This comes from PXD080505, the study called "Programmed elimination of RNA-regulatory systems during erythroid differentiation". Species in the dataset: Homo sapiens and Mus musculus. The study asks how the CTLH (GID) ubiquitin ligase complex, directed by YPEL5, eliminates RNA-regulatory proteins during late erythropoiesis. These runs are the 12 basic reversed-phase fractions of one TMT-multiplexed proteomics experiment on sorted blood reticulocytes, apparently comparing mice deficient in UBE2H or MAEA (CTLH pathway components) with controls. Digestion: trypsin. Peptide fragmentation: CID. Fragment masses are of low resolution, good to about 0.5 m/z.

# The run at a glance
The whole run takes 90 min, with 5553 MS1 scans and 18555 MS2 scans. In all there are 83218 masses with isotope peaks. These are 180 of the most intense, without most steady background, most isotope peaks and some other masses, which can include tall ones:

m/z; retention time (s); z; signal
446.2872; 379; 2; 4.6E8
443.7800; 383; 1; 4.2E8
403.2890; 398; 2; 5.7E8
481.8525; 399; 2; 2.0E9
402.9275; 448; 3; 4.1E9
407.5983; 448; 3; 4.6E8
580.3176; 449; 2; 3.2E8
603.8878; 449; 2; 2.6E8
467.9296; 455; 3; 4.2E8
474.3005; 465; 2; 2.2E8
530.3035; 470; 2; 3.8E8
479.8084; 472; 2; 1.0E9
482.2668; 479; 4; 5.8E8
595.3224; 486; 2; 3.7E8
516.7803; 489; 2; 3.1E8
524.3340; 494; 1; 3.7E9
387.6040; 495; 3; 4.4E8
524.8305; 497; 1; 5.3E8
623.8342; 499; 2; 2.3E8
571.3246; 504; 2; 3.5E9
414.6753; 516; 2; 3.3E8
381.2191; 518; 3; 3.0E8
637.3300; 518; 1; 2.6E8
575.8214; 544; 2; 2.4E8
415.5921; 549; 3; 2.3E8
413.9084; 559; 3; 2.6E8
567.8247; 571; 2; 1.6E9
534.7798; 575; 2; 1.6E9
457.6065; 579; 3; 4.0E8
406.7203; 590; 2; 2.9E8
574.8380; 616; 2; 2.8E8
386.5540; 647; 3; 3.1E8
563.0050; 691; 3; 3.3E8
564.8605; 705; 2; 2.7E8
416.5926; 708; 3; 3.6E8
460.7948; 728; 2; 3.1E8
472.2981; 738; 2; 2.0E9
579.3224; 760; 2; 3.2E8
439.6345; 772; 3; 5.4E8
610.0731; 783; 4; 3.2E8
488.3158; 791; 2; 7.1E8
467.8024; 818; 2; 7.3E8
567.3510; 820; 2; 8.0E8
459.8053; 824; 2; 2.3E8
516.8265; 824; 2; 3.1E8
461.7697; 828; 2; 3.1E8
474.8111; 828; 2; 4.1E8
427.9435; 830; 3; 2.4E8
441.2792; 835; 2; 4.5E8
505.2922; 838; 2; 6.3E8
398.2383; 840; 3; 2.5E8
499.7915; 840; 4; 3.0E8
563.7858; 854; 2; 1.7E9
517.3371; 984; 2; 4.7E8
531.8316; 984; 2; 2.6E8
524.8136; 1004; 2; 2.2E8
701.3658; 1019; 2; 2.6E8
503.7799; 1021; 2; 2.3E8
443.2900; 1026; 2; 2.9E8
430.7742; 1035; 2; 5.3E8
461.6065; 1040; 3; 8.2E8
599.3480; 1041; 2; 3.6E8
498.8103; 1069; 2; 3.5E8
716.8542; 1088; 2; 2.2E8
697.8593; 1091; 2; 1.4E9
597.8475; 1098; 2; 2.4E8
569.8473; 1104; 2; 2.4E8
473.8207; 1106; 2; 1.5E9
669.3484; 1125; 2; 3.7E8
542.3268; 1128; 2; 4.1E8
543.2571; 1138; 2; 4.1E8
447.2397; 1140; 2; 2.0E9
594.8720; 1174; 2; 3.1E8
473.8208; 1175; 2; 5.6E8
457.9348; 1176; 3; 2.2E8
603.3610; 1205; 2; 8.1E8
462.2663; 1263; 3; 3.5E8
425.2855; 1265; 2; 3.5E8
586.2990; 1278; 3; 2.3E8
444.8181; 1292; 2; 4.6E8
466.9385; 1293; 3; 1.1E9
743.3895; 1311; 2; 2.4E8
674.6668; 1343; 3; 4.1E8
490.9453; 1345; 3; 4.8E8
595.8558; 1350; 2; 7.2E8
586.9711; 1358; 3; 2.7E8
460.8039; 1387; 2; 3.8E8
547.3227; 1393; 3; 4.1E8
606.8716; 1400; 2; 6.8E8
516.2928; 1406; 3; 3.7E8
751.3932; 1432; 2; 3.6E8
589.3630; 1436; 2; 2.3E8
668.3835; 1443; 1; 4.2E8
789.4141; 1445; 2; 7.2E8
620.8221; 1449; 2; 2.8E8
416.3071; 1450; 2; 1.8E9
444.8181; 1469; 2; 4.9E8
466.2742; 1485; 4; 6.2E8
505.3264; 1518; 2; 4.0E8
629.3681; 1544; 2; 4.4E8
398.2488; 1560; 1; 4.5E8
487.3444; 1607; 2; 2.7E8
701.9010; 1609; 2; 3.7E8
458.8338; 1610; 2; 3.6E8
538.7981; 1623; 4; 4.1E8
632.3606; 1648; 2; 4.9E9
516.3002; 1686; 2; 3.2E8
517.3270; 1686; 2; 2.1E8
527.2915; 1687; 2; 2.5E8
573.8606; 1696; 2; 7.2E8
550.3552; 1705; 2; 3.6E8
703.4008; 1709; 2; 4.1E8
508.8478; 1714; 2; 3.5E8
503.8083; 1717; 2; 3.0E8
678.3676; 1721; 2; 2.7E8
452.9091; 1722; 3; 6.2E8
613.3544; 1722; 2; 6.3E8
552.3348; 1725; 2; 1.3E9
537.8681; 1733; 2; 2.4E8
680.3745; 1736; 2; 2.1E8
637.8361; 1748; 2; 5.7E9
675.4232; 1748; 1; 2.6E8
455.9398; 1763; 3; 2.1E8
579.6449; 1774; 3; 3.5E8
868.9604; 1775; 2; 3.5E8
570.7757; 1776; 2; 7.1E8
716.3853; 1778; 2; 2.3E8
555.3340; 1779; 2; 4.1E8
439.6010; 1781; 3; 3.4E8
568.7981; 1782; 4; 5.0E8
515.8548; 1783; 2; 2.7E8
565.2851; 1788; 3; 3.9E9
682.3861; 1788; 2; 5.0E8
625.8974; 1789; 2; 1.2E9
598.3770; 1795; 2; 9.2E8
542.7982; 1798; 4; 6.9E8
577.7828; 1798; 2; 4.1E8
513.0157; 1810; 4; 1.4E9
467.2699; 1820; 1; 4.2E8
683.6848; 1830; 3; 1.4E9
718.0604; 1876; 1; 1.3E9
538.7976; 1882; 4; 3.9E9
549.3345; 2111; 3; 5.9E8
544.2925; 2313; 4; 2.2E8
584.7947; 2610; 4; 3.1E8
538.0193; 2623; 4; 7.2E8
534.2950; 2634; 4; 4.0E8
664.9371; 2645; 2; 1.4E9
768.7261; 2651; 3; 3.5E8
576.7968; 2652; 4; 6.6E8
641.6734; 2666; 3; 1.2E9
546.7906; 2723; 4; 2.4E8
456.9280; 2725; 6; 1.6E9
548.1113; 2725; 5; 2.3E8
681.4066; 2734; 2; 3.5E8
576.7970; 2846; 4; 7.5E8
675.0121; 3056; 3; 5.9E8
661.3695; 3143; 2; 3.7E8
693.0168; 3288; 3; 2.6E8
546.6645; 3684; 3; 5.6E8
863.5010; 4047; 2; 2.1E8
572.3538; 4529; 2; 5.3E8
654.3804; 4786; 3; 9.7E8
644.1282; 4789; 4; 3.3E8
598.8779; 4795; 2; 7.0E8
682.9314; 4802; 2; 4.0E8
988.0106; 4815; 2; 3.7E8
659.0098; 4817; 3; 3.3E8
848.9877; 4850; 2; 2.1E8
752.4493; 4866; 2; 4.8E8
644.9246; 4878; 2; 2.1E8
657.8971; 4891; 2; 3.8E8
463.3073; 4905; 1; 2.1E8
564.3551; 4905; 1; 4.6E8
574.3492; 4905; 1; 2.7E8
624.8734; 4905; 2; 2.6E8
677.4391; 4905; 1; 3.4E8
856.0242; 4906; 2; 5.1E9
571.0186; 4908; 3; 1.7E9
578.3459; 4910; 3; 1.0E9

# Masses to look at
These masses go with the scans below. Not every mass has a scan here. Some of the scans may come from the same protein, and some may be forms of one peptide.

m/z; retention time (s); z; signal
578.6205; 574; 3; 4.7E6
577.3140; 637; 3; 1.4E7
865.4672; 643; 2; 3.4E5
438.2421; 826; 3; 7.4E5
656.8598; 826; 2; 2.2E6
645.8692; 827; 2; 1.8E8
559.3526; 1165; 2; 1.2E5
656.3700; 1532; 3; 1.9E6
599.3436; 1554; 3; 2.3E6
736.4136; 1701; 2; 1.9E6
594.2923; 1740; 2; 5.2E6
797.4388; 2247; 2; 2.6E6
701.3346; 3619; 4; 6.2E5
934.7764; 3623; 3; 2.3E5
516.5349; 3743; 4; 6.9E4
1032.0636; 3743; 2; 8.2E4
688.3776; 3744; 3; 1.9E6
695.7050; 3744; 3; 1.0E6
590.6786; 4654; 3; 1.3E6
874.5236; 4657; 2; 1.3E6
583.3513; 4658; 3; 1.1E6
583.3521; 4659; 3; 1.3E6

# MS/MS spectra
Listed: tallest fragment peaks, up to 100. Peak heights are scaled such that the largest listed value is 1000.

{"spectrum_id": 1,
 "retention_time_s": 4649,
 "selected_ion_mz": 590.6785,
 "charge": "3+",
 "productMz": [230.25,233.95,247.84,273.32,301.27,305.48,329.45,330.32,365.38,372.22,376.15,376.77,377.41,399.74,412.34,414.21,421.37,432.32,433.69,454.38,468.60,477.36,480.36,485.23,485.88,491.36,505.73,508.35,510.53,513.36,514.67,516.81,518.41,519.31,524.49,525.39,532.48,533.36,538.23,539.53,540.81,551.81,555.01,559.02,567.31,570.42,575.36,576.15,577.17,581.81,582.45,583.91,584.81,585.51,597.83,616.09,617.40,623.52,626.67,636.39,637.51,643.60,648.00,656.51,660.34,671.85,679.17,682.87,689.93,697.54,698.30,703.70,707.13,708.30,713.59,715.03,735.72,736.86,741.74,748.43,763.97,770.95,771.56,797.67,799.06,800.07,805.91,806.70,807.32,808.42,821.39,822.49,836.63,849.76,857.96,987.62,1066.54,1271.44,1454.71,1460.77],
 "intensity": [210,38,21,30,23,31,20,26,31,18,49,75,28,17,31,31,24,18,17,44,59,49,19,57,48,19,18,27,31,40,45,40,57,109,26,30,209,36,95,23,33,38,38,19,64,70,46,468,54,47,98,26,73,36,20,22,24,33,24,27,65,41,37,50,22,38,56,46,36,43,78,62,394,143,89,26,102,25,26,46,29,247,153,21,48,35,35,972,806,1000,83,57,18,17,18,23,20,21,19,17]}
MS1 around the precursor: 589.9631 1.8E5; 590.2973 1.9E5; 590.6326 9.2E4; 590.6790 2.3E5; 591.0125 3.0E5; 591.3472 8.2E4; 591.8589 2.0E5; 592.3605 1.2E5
Sequence: no peptide assigned

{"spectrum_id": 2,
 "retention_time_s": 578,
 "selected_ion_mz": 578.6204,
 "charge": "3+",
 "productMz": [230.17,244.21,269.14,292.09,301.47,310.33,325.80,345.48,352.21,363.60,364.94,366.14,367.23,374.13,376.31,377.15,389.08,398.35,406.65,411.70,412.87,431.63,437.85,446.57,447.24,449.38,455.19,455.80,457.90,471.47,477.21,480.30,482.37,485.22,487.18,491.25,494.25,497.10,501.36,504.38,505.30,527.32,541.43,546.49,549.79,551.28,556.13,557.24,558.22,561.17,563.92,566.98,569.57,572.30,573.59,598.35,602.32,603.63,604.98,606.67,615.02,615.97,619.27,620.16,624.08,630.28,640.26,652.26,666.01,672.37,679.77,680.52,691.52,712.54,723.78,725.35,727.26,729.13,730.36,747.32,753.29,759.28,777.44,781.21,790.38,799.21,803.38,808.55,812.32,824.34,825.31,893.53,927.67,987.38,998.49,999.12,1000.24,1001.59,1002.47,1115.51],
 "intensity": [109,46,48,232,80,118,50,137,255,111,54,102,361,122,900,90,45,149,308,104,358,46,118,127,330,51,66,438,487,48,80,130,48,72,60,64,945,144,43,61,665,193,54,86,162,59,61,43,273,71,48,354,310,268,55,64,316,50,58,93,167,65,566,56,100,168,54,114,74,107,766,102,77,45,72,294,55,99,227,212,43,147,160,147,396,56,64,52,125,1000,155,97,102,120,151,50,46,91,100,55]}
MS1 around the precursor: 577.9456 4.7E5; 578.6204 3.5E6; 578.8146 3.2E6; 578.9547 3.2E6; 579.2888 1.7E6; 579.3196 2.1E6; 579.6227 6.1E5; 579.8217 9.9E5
Sequence: HIDC[+57.0215]AQVYQNEK[+229.1629]
Assignment confidence: firm, 99%
What each peak is: 376.31 is y1 | 505.30 is y2 | 619.27 is y3 | 310.33 is y3++ | 747.32 is y4 | 455.80 is y5++ | 569.57 is y7++ | 604.98 is y8++ | 366.14 is b3 | 725.35 is b6 | 363.60 is b6++ | 824.34 is b7 | 412.87 is b7++ | 987.38 is b8 | 494.25 is b8++ | 1115.51 is b9 | 558.22 is b9++ | 679.77 is b11++ | 730.36 is y4-NH3 | 893.53 is y5-NH3 | 377.15 is y1 13C | 620.16 is y3 13C | 825.31 is b7 13C

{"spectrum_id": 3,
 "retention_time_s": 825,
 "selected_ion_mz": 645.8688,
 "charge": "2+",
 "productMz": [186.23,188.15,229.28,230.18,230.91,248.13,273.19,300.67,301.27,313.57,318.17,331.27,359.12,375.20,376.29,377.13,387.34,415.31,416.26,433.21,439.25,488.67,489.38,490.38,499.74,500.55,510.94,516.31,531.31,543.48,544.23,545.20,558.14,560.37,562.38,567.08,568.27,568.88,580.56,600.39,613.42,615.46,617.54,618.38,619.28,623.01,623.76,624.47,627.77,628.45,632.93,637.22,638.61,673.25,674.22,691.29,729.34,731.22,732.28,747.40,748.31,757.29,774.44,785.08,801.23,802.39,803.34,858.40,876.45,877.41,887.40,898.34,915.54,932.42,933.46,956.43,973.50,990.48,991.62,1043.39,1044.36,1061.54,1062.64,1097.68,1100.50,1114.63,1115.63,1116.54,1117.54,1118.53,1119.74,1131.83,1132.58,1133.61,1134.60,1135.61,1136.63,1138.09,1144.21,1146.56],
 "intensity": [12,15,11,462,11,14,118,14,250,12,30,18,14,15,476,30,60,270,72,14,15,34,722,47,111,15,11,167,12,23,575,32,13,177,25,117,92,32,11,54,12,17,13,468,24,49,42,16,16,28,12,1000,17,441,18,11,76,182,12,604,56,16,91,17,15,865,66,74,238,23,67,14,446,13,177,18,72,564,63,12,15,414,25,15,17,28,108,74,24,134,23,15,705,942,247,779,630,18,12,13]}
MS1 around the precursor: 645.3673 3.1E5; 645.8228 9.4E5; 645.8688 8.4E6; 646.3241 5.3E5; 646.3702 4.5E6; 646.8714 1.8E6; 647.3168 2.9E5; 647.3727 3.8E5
Sequence: [+229.1629]-ANEEELK[+229.1629]
Assignment confidence: firm, 99%
What each peak is: 376.29 is y1 | 489.38 is y2 | 618.38 is y3 | 747.40 is y4 | 876.45 is y5 | 990.48 is y6 | 301.27 is b1 | 415.31 is b2 | 544.23 is b3 | 673.25 is b4 | 802.39 is b5 | 915.54 is b6 | 600.39 is y3-H2O | 729.34 is y4-H2O | 858.40 is y5-H2O | 973.50 is y6-NH3 | 273.19 is a1 | 387.34 is a2 | 516.31 is a3 | 774.44 is a5 | 887.40 is a6 | 637.22 is prec-H2O++ | 377.13 is y1 13C | 416.26 is b2 13C | 490.38 is y2 13C | 545.20 is b3 13C | 619.28 is y3 13C | 674.22 is b4 13C | 748.31 is y4 13C | 803.34 is b5 13C | 877.41 is y5 13C | 991.62 is y6 13C

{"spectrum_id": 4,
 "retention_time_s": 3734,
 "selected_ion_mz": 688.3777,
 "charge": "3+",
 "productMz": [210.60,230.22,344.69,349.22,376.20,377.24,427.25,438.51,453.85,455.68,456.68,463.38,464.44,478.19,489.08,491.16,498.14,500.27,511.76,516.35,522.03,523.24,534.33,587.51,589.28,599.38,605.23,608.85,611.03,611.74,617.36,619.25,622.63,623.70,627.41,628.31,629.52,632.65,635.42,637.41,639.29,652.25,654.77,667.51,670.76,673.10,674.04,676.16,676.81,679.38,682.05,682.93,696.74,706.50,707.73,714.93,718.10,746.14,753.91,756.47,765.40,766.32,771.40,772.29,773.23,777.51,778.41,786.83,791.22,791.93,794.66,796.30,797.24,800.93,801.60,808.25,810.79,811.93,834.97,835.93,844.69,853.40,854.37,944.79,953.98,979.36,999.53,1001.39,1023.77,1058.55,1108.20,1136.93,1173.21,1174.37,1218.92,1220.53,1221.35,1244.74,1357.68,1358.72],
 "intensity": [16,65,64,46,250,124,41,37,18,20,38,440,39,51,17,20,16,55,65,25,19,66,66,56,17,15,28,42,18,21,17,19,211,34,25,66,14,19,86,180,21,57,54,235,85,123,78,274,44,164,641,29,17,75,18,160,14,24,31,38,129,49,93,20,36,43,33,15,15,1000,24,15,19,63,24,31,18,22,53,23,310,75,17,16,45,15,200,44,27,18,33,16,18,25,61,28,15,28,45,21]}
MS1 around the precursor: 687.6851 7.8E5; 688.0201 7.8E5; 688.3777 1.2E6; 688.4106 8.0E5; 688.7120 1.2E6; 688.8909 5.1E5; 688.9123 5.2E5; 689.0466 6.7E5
Sequence: [+229.1629]-NGNLPEFGDAIATASK[+229.1629]
Assignment confidence: firm, 99%
What each peak is: 376.20 is y1 | 463.38 is y2 | 534.33 is y3 | 635.42 is y4 | 706.50 is y5 | 628.31 is b4 | 1001.39 is b7 | 1058.55 is b8 | 587.51 is b9++ | 1244.74 is b10 | 622.63 is b10++ | 1357.68 is b11 | 679.38 is b11++ | 714.93 is b12++ | 765.40 is b13++ | 800.93 is b14++ | 844.69 is b15++ | 516.35 is y3-H2O | 791.93 is b14-H2O++ | 670.76 is b11-H2O++ or b11-NH3++ | 464.44 is y2 13C | 1358.72 is b11 13C

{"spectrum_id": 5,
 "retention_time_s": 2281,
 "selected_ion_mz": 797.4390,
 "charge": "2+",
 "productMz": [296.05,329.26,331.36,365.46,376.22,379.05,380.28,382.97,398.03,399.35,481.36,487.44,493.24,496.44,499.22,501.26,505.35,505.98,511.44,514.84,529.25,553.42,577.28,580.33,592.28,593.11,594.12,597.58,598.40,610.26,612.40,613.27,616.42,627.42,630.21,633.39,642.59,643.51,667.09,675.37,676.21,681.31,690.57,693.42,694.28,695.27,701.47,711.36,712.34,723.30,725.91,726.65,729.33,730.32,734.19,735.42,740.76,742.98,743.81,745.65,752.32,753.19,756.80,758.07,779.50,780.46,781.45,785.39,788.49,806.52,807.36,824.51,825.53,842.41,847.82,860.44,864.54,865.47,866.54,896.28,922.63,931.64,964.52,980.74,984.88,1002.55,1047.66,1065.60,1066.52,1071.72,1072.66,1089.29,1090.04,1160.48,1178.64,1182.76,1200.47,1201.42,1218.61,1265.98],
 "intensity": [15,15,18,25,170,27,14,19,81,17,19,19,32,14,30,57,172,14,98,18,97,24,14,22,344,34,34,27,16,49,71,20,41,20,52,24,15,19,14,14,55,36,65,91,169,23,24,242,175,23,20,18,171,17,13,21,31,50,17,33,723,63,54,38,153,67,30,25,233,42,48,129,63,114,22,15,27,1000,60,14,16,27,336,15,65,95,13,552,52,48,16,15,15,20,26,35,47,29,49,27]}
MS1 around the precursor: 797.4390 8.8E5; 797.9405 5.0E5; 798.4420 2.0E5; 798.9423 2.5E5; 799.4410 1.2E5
Sequence: ITNSLTVLC[+57.0215]SEK[+229.1629]
Assignment confidence: firm, 99%
What each peak is: 376.22 is y1 | 505.35 is y2 | 592.28 is y3 | 752.32 is y4 | 865.47 is y5 | 964.52 is y6 | 1065.60 is y7 | 1178.64 is y8 | 633.39 is y9++ | 529.25 is b5 | 630.21 is b6 | 729.33 is b7 | 842.41 is b8 | 1002.55 is b9 | 1218.61 is b11 | 398.03 is b4-H2O | 711.36 is b7-H2O | 824.51 is b8-H2O | 1200.47 is b11-H2O | 501.26 is a5 | 788.49 is prec-H2O++ | 593.11 is y3 13C | 730.32 is b7 13C | 753.19 is y4 13C | 866.54 is y5 13C | 1066.52 is y7 13C | 1201.42 is b11-H2O 13C

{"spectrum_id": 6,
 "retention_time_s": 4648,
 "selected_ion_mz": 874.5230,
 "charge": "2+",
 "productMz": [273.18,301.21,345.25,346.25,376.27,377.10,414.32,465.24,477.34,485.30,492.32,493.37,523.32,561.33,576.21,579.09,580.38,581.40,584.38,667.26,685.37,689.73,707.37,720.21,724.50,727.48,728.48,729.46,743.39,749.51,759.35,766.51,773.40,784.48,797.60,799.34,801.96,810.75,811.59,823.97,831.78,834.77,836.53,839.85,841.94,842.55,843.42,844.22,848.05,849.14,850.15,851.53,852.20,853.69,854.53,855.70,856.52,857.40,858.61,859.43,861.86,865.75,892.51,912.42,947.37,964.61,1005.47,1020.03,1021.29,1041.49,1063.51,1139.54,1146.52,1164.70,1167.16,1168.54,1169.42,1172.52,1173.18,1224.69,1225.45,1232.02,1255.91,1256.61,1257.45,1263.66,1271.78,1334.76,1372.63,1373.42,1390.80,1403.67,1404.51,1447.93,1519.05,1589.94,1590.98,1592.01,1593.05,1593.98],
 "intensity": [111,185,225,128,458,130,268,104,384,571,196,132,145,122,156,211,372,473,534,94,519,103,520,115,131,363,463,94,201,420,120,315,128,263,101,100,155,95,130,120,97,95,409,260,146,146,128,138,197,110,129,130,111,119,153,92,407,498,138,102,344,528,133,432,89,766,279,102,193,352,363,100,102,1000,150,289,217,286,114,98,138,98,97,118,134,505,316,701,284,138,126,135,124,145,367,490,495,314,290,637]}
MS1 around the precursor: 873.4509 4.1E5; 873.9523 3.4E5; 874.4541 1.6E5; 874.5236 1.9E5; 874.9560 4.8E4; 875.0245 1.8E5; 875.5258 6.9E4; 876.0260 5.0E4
Sequence: [+229.1629]-AIAVTVQEMVTK[+229.1629]
Assignment confidence: firm, 99%
What each peak is: 376.27 is y1 | 477.34 is y2 | 707.37 is y4 | 836.53 is y5 | 964.61 is y6 | 1063.51 is y7 | 1164.70 is y8 | 1263.66 is y9 | 1334.76 is y10 | 1447.93 is y11 | 724.50 is y11++ | 301.21 is b1 | 414.32 is b2 | 485.30 is b3 | 584.38 is b4 | 685.37 is b5 | 784.48 is b6 | 912.42 is b7 | 1041.49 is b8 | 1172.52 is b9 | 1271.78 is b10 | 1372.63 is b11 | 766.51 is b6-H2O | 273.18 is a1 | 865.75 is prec-H2O++ | 377.10 is y1 13C

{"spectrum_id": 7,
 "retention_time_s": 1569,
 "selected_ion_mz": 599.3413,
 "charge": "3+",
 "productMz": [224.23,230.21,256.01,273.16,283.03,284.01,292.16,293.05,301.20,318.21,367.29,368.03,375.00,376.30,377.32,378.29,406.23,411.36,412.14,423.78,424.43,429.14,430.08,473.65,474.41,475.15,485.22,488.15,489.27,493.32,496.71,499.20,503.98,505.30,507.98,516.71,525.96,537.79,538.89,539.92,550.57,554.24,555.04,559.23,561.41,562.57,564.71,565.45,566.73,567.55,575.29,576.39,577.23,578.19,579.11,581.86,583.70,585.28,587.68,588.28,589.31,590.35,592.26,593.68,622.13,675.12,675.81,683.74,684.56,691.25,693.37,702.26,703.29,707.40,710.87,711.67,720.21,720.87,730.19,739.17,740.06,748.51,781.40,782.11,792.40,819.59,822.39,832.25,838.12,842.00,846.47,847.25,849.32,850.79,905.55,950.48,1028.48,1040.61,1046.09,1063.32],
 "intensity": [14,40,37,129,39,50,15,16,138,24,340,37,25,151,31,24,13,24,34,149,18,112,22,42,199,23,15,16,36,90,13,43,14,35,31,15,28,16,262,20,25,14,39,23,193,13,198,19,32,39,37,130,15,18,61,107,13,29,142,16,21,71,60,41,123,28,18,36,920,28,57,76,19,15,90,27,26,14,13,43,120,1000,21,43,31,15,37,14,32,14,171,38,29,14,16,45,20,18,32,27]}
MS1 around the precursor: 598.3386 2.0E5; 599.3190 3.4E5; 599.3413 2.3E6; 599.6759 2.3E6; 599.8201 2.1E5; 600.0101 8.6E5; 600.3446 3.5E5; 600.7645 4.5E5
Sequence: NWQYQETIK[+229.1629]K[+229.1629]
Assignment confidence: firm, 99%
What each peak is: 376.30 is y1 | 367.29 is y2++ | 846.47 is y3 | 423.78 is y3++ | 474.41 is y4++ | 538.89 is y5++ | 684.56 is y7++ | 748.51 is y8++ | 561.41 is y9+++ | 301.20 is b2 | 429.14 is b3 | 592.26 is b4 | 720.21 is b5 | 849.32 is b6 | 950.48 is b7 | 710.87 is b9++ | 412.14 is b3-NH3 | 273.16 is a2 | 377.32 is y1 13C | 430.08 is b3 13C

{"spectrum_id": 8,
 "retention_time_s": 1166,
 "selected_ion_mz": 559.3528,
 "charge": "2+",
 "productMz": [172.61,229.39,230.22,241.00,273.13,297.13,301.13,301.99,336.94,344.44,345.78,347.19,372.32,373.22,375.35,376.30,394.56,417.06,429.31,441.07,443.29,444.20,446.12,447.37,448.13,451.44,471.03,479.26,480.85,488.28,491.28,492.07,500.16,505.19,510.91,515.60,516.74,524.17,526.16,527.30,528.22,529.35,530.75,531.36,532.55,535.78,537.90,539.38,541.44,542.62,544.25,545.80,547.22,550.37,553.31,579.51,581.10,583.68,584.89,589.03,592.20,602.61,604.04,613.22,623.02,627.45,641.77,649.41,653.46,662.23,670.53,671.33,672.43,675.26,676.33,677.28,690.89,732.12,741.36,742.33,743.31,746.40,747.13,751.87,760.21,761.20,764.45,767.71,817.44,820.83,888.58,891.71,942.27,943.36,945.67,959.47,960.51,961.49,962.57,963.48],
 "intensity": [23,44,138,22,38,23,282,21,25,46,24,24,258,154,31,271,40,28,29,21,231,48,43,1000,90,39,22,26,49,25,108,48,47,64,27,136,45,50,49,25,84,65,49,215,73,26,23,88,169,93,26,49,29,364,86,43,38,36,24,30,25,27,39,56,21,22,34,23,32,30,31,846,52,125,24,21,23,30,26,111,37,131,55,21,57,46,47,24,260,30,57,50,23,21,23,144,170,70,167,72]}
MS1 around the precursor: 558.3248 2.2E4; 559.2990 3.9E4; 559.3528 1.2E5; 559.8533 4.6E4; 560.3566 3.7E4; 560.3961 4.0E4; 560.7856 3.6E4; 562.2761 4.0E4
Sequence: [+229.1629]-AAALDAK[+229.1629]
Assignment confidence: fair, 70%
Also possible: [+229.1629]-AAAGIEK[+229.1629] - speculative, 15%
What each peak is, assuming the first: 376.30 is y1 | 447.37 is y2 | 675.26 is y4 | 746.40 is y5 | 817.44 is y6 | 301.13 is b1 | 372.32 is b2 | 443.29 is b3 | 671.33 is b5 | 742.33 is b6 | 273.13 is a1 | 550.37 is prec-H2O++ | 444.20 is b3 13C | 672.43 is b5 13C | 676.33 is y4 13C | 743.31 is b6 13C

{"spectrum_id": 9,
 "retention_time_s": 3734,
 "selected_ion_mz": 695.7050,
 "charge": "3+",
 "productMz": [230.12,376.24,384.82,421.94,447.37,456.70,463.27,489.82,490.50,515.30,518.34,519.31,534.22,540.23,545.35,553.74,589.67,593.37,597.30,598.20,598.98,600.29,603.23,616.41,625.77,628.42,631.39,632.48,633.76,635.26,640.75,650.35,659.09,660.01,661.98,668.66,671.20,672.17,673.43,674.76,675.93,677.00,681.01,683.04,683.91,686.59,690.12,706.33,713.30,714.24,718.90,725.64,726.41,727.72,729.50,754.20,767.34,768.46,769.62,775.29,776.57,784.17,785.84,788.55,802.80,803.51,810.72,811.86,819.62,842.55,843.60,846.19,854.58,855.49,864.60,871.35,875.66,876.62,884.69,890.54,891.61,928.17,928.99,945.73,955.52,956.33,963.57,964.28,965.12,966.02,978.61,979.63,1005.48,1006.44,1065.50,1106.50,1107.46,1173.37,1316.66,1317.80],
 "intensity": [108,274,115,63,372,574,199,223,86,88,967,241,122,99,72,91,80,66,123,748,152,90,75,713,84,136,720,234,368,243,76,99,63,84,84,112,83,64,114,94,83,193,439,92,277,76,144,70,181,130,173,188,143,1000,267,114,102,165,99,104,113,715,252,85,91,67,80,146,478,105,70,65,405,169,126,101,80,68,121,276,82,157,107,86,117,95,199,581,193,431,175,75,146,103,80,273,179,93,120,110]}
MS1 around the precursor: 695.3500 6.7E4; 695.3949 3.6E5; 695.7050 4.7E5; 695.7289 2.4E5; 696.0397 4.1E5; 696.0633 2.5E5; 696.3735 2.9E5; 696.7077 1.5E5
Relative to scan 4, the neutral mass is about 21.98 Da heavier. Shared peaks include scan 4's b4, y1, y2, y3, y4 and y5. Shifted by that mass, divided by the ion's charge: scan 4's b9++ to 598.20, b10++ to 633.76, b13++ to 776.57, b14++ to 811.86.
Sequence: [+229.1629]-NGNLPEFGDAIATASK[+229.1629] plus a sodium ion in place of a proton (+21.982 Da), site not determined
Assignment confidence: good, 90%
What each peak is: 376.24 is y1 | 463.27 is y2 | 534.22 is y3 | 635.26 is y4 | 706.33 is y5 | 819.62 is y6 | 890.54 is y7 | 616.41 is y10++ | 681.01 is y11++ | 729.50 is y12++ | 785.84 is y13++ | 871.35 is y15++ | 515.30 is b3 | 628.42 is b4 | 854.58 is b6 | 598.20 is b9++ | 633.76 is b10++ | 776.57 is b13++ | 811.86 is b14++ | 891.61 is y7 13C

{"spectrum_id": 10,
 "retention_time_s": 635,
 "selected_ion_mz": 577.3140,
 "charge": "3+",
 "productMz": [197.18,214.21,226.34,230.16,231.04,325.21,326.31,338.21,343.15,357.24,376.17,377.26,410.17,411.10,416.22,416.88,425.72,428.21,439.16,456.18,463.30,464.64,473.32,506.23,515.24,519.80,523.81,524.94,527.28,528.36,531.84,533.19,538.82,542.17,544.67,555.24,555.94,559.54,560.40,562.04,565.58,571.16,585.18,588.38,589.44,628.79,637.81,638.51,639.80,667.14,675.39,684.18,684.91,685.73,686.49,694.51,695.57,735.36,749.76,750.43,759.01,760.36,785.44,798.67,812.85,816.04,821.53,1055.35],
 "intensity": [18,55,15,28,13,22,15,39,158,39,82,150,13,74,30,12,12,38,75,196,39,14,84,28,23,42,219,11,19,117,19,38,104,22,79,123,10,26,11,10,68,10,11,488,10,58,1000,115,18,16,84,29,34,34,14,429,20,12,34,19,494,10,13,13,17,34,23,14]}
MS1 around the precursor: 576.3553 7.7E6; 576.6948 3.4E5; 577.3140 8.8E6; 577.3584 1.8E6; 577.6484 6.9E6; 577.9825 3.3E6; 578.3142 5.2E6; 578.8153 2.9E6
Sequence: VNEIVETNRPDSK[+229.1629]
Assignment confidence: firm, 99%
What each peak is: 376.17 is y1 | 463.30 is y2 | 675.39 is y4 | 338.21 is y4++ | 416.22 is y5++ | 473.32 is y6++ | 523.81 is y7++ | 588.38 is y8++ | 637.81 is y9++ | 694.51 is y10++ | 759.01 is y11++ | 816.04 is y12++ | 214.21 is b2 | 343.15 is b3 | 456.18 is b4 | 555.24 is b5 | 684.18 is b6 | 528.36 is b9++ | 325.21 is b3-H2O | 439.16 is b4-NH3 | 428.21 is a4

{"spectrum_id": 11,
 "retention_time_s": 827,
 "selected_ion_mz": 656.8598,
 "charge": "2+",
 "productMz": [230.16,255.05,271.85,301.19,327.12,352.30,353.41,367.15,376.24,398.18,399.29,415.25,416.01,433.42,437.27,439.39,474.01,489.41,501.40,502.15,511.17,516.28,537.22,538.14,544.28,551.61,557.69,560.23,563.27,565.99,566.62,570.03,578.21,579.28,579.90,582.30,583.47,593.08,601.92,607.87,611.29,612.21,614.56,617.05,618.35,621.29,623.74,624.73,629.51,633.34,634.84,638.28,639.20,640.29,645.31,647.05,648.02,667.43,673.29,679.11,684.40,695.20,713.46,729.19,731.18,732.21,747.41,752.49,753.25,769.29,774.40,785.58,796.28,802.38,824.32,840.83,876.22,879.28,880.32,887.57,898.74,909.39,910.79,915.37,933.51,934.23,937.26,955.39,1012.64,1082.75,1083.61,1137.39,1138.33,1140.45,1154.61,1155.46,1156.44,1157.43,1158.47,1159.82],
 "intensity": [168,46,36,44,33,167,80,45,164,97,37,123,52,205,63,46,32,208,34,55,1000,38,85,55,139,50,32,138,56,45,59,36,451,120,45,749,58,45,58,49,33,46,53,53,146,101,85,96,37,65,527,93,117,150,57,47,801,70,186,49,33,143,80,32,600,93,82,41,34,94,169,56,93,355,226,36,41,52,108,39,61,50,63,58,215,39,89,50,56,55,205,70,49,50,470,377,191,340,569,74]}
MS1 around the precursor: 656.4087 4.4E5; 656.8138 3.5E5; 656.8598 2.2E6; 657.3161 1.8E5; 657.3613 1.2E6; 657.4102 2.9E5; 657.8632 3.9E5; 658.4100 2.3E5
Compared with scan 3, this peptide measures about 21.98 Da heavier. The peaks in common include that scan's b1, b2, b3, b4, y1 and y2. Shifted by that mass: scan 3's b5 to 824.32, y3 to 640.29, y4 to 769.29.
Sequence: [+229.1629]-ANEEELK[+229.1629] with a sodium ion in place of a proton (+21.982 Da) (unlocalised)
Assignment confidence: good, 90%
What each peak is: 376.24 is y1 | 489.41 is y2 | 640.29 is y3 | 769.29 is y4 | 301.19 is b1 | 415.25 is b2 | 544.28 is b3 | 673.29 is b4 | 824.32 is b5 | 398.18 is b2-NH3 | 516.28 is a3 | 645.31 is a4 | 909.39 is a6 | 648.02 is prec-H2O++

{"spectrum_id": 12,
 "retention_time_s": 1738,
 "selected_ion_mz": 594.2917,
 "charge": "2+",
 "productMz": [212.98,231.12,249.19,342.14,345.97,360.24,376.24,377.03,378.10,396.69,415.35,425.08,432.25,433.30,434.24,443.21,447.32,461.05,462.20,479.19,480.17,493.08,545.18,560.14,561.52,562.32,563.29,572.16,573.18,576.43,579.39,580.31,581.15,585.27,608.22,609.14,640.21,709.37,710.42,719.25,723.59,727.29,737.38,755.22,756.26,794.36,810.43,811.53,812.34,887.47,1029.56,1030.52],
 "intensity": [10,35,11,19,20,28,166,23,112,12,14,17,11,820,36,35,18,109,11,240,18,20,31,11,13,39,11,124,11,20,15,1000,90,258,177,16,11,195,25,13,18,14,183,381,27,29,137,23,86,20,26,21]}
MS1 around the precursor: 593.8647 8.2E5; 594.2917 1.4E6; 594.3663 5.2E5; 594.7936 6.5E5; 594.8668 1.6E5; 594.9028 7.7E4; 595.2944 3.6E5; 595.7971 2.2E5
Sequence: DDFTEFGK[+229.1629]
Assignment confidence: firm, 99%
What each peak is: 376.24 is y1 | 433.30 is y2 | 580.31 is y3 | 709.37 is y4 | 810.43 is y5 | 231.12 is b2 | 378.10 is b3 | 479.19 is b4 | 608.22 is b5 | 755.22 is b6 | 812.34 is b7 | 562.32 is y3-H2O | 360.24 is b3-H2O | 461.05 is b4-H2O | 737.38 is b6-H2O | 794.36 is b7-H2O | 585.27 is prec-H2O++ | 434.24 is y2 13C | 462.20 is b4-H2O 13C | 480.17 is b4 13C | 581.15 is y3 13C | 609.14 is b5 13C | 710.42 is y4 13C | 756.26 is b6 13C | 811.53 is y5 13C

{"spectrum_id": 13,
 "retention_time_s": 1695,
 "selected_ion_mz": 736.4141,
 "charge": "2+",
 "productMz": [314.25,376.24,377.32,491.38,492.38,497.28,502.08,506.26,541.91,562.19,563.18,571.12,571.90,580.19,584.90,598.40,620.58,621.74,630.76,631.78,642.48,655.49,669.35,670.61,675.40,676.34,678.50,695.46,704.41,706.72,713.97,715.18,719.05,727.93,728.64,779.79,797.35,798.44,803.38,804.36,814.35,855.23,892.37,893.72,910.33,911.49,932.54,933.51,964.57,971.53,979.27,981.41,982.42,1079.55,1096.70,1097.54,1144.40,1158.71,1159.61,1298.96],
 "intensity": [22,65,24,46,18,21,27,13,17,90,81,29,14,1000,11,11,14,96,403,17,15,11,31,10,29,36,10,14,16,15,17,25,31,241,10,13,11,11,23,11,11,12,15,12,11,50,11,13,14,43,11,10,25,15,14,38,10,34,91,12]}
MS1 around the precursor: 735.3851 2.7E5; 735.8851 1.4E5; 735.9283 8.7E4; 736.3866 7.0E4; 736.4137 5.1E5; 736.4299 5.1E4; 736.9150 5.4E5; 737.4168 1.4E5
Sequence: VLTPEEQLADK[+229.1629]
Assignment confidence: firm, 99%
What each peak is: 376.24 is y1 | 491.38 is y2 | 562.19 is y3 | 675.40 is y4 | 803.38 is y5 | 1158.71 is y8 | 580.19 is y8++ | 630.76 is y9++ | 314.25 is b3 | 669.35 is b6 | 621.74 is y9-H2O++ or y9-NH3++ | 492.38 is y2 13C | 804.36 is y5 13C

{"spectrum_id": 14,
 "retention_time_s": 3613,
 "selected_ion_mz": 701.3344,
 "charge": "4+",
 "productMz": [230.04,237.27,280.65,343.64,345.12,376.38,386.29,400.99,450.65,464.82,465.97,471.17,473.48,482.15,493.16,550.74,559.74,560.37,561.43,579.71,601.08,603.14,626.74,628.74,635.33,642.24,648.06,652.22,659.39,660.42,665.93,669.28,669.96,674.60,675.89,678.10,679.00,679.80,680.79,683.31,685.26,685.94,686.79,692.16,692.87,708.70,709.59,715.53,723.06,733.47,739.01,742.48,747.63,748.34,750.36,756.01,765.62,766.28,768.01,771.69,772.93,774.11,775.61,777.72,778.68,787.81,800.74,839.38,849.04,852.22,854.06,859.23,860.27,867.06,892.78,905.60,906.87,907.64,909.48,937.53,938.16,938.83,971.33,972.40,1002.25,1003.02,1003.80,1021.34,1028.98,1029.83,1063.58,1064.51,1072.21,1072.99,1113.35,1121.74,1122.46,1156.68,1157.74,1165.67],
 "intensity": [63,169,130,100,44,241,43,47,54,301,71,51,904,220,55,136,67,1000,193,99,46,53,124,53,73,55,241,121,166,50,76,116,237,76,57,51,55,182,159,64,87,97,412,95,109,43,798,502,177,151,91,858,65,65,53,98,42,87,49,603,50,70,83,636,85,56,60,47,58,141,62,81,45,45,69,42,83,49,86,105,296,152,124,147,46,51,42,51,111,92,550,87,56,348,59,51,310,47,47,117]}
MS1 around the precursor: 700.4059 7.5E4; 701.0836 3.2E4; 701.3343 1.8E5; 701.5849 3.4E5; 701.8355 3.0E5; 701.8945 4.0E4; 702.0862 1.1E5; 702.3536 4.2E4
Sequence: [+229.1629]-DHFGLEGDEESTMLEDSVSPK[+229.1629] plus a sodium ion in place of a proton (+21.982 Da), site not determined
Assignment confidence: good, 90%
What each peak is: 376.38 is y1 | 473.48 is y2 | 237.27 is y2++ | 560.37 is y3 | 659.39 is y4 | 723.06 is y11++ | 852.22 is y13++ | 909.48 is y14++ | 938.16 is y15++ | 345.12 is b1 | 482.15 is b2 | 343.64 is b4++ | 464.82 is b6++ | 550.74 is b8++ | 774.11 is b12++ | 839.38 is b13++ | 971.33 is b15++ | 1028.98 is b16++ | 1122.46 is b18++ | 1165.67 is b19++ | 1063.58 is b17-H2O++ | 679.80 is b10++ or y10++ | 561.43 is y3 13C | 660.42 is y4 13C

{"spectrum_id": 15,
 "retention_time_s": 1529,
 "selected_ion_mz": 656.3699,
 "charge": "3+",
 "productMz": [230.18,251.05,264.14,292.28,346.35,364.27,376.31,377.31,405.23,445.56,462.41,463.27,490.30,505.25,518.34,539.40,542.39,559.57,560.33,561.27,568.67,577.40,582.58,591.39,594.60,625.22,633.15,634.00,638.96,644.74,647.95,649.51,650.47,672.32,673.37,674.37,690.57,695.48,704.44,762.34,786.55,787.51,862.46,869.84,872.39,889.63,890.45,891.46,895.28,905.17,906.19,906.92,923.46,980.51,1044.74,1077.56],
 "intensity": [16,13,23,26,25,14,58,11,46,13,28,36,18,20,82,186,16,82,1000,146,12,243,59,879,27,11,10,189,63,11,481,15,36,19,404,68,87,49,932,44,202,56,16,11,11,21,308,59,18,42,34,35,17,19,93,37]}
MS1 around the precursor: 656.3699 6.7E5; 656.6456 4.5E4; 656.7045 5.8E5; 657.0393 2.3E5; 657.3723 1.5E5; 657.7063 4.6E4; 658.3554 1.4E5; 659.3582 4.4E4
Sequence: [+229.1629]-SSTEQQPGHLLPSK[+229.1629]
Assignment confidence: firm, 99%
What each peak is: 376.31 is y1 | 463.27 is y2 | 560.33 is y3 | 673.37 is y4 | 786.55 is y5 | 462.41 is y6++ | 1077.56 is y8 | 539.40 is y8++ | 762.34 is b5 | 890.45 is b6 | 591.39 is b9++ | 647.95 is b10++ | 704.44 is b11++ | 638.96 is b10-H2O++ | 695.48 is b11-H2O++ | 650.47 is prec-H2O+++ | 377.31 is y1 13C | 561.27 is y3 13C | 674.37 is y4 13C | 891.46 is b6 13C

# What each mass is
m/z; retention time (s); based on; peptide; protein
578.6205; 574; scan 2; HIDC[+57.0215]AQVYQNEK[+229.1629]; Akr1b1
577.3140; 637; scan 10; VNEIVETNRPDSK[+229.1629]; Psmd6
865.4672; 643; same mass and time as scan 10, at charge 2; VNEIVETNRPDSK[+229.1629]; Psmd6
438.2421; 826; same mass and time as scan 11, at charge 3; [+229.1629]-ANEEELK[+229.1629] with a sodium ion in place of a proton (+21.982 Da); the site is not settled; Psmd6
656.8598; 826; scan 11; [+229.1629]-ANEEELK[+229.1629] with a sodium ion in place of a proton (+21.982 Da) (unlocalised); Psmd6
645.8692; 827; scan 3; [+229.1629]-ANEEELK[+229.1629]; Psmd6
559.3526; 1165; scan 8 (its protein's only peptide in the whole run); [+229.1629]-AAALDAK[+229.1629] (uncertain); Cc2d1b, if the peptide is right (rests on one peptide)
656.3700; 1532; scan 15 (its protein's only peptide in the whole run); [+229.1629]-SSTEQQPGHLLPSK[+229.1629]; Smox (rests on one peptide)
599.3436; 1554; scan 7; NWQYQETIK[+229.1629]K[+229.1629]; Psmd6
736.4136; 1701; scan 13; VLTPEEQLADK[+229.1629]; Eif3j1 (or a close relative)
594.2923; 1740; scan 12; DDFTEFGK[+229.1629]; Eif3j1 (or a close relative)
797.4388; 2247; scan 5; ITNSLTVLC[+57.0215]SEK[+229.1629]; Eif3j1 (or a close relative)
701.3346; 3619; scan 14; [+229.1629]-DHFGLEGDEESTMLEDSVSPK[+229.1629] with a sodium ion in place of a proton (+21.982 Da) (unlocalised); Tln1
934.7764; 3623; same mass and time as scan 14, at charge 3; [+229.1629]-DHFGLEGDEESTMLEDSVSPK[+229.1629] with a sodium ion in place of a proton (+21.982 Da) (unlocalised); Tln1
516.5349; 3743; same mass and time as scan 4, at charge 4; [+229.1629]-NGNLPEFGDAIATASK[+229.1629]; Tln1
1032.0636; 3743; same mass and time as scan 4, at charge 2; [+229.1629]-NGNLPEFGDAIATASK[+229.1629]; Tln1
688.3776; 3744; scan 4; [+229.1629]-NGNLPEFGDAIATASK[+229.1629]; Tln1
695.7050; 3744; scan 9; [+229.1629]-NGNLPEFGDAIATASK[+229.1629] with a sodium ion in place of a proton (+21.982 Da) (unlocalised); Tln1
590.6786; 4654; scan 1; unlabelled; -
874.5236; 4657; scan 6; [+229.1629]-AIAVTVQEMVTK[+229.1629]; Tln1
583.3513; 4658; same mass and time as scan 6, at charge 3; [+229.1629]-AIAVTVQEMVTK[+229.1629]; Tln1
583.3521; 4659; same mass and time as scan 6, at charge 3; [+229.1629]-AIAVTVQEMVTK[+229.1629]; Tln1

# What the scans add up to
- Scans 3, 7, 10 and 11: 3 peptides of 26S proteasome non-ATPase regulatory subunit 6 (Psmd6, Q99JI4). These scans cover residues 76-82 and 350-372 of its 389 residues.
- Scans 4, 6, 9 and 14: 3 peptides of Talin-1 (Tln1, P26039). These scans cover residues 407-427, 1416-1431 and 1863-1874 of its 2541 residues.
- Scans 5, 12 and 13: 3 peptides of Eukaryotic translation initiation factor 3 subunit J-A (Eif3j1, Q3UGC7). These scans cover residues 110-120, 157-164 and 202-213 of its 261 residues. Each could also come from a close relative.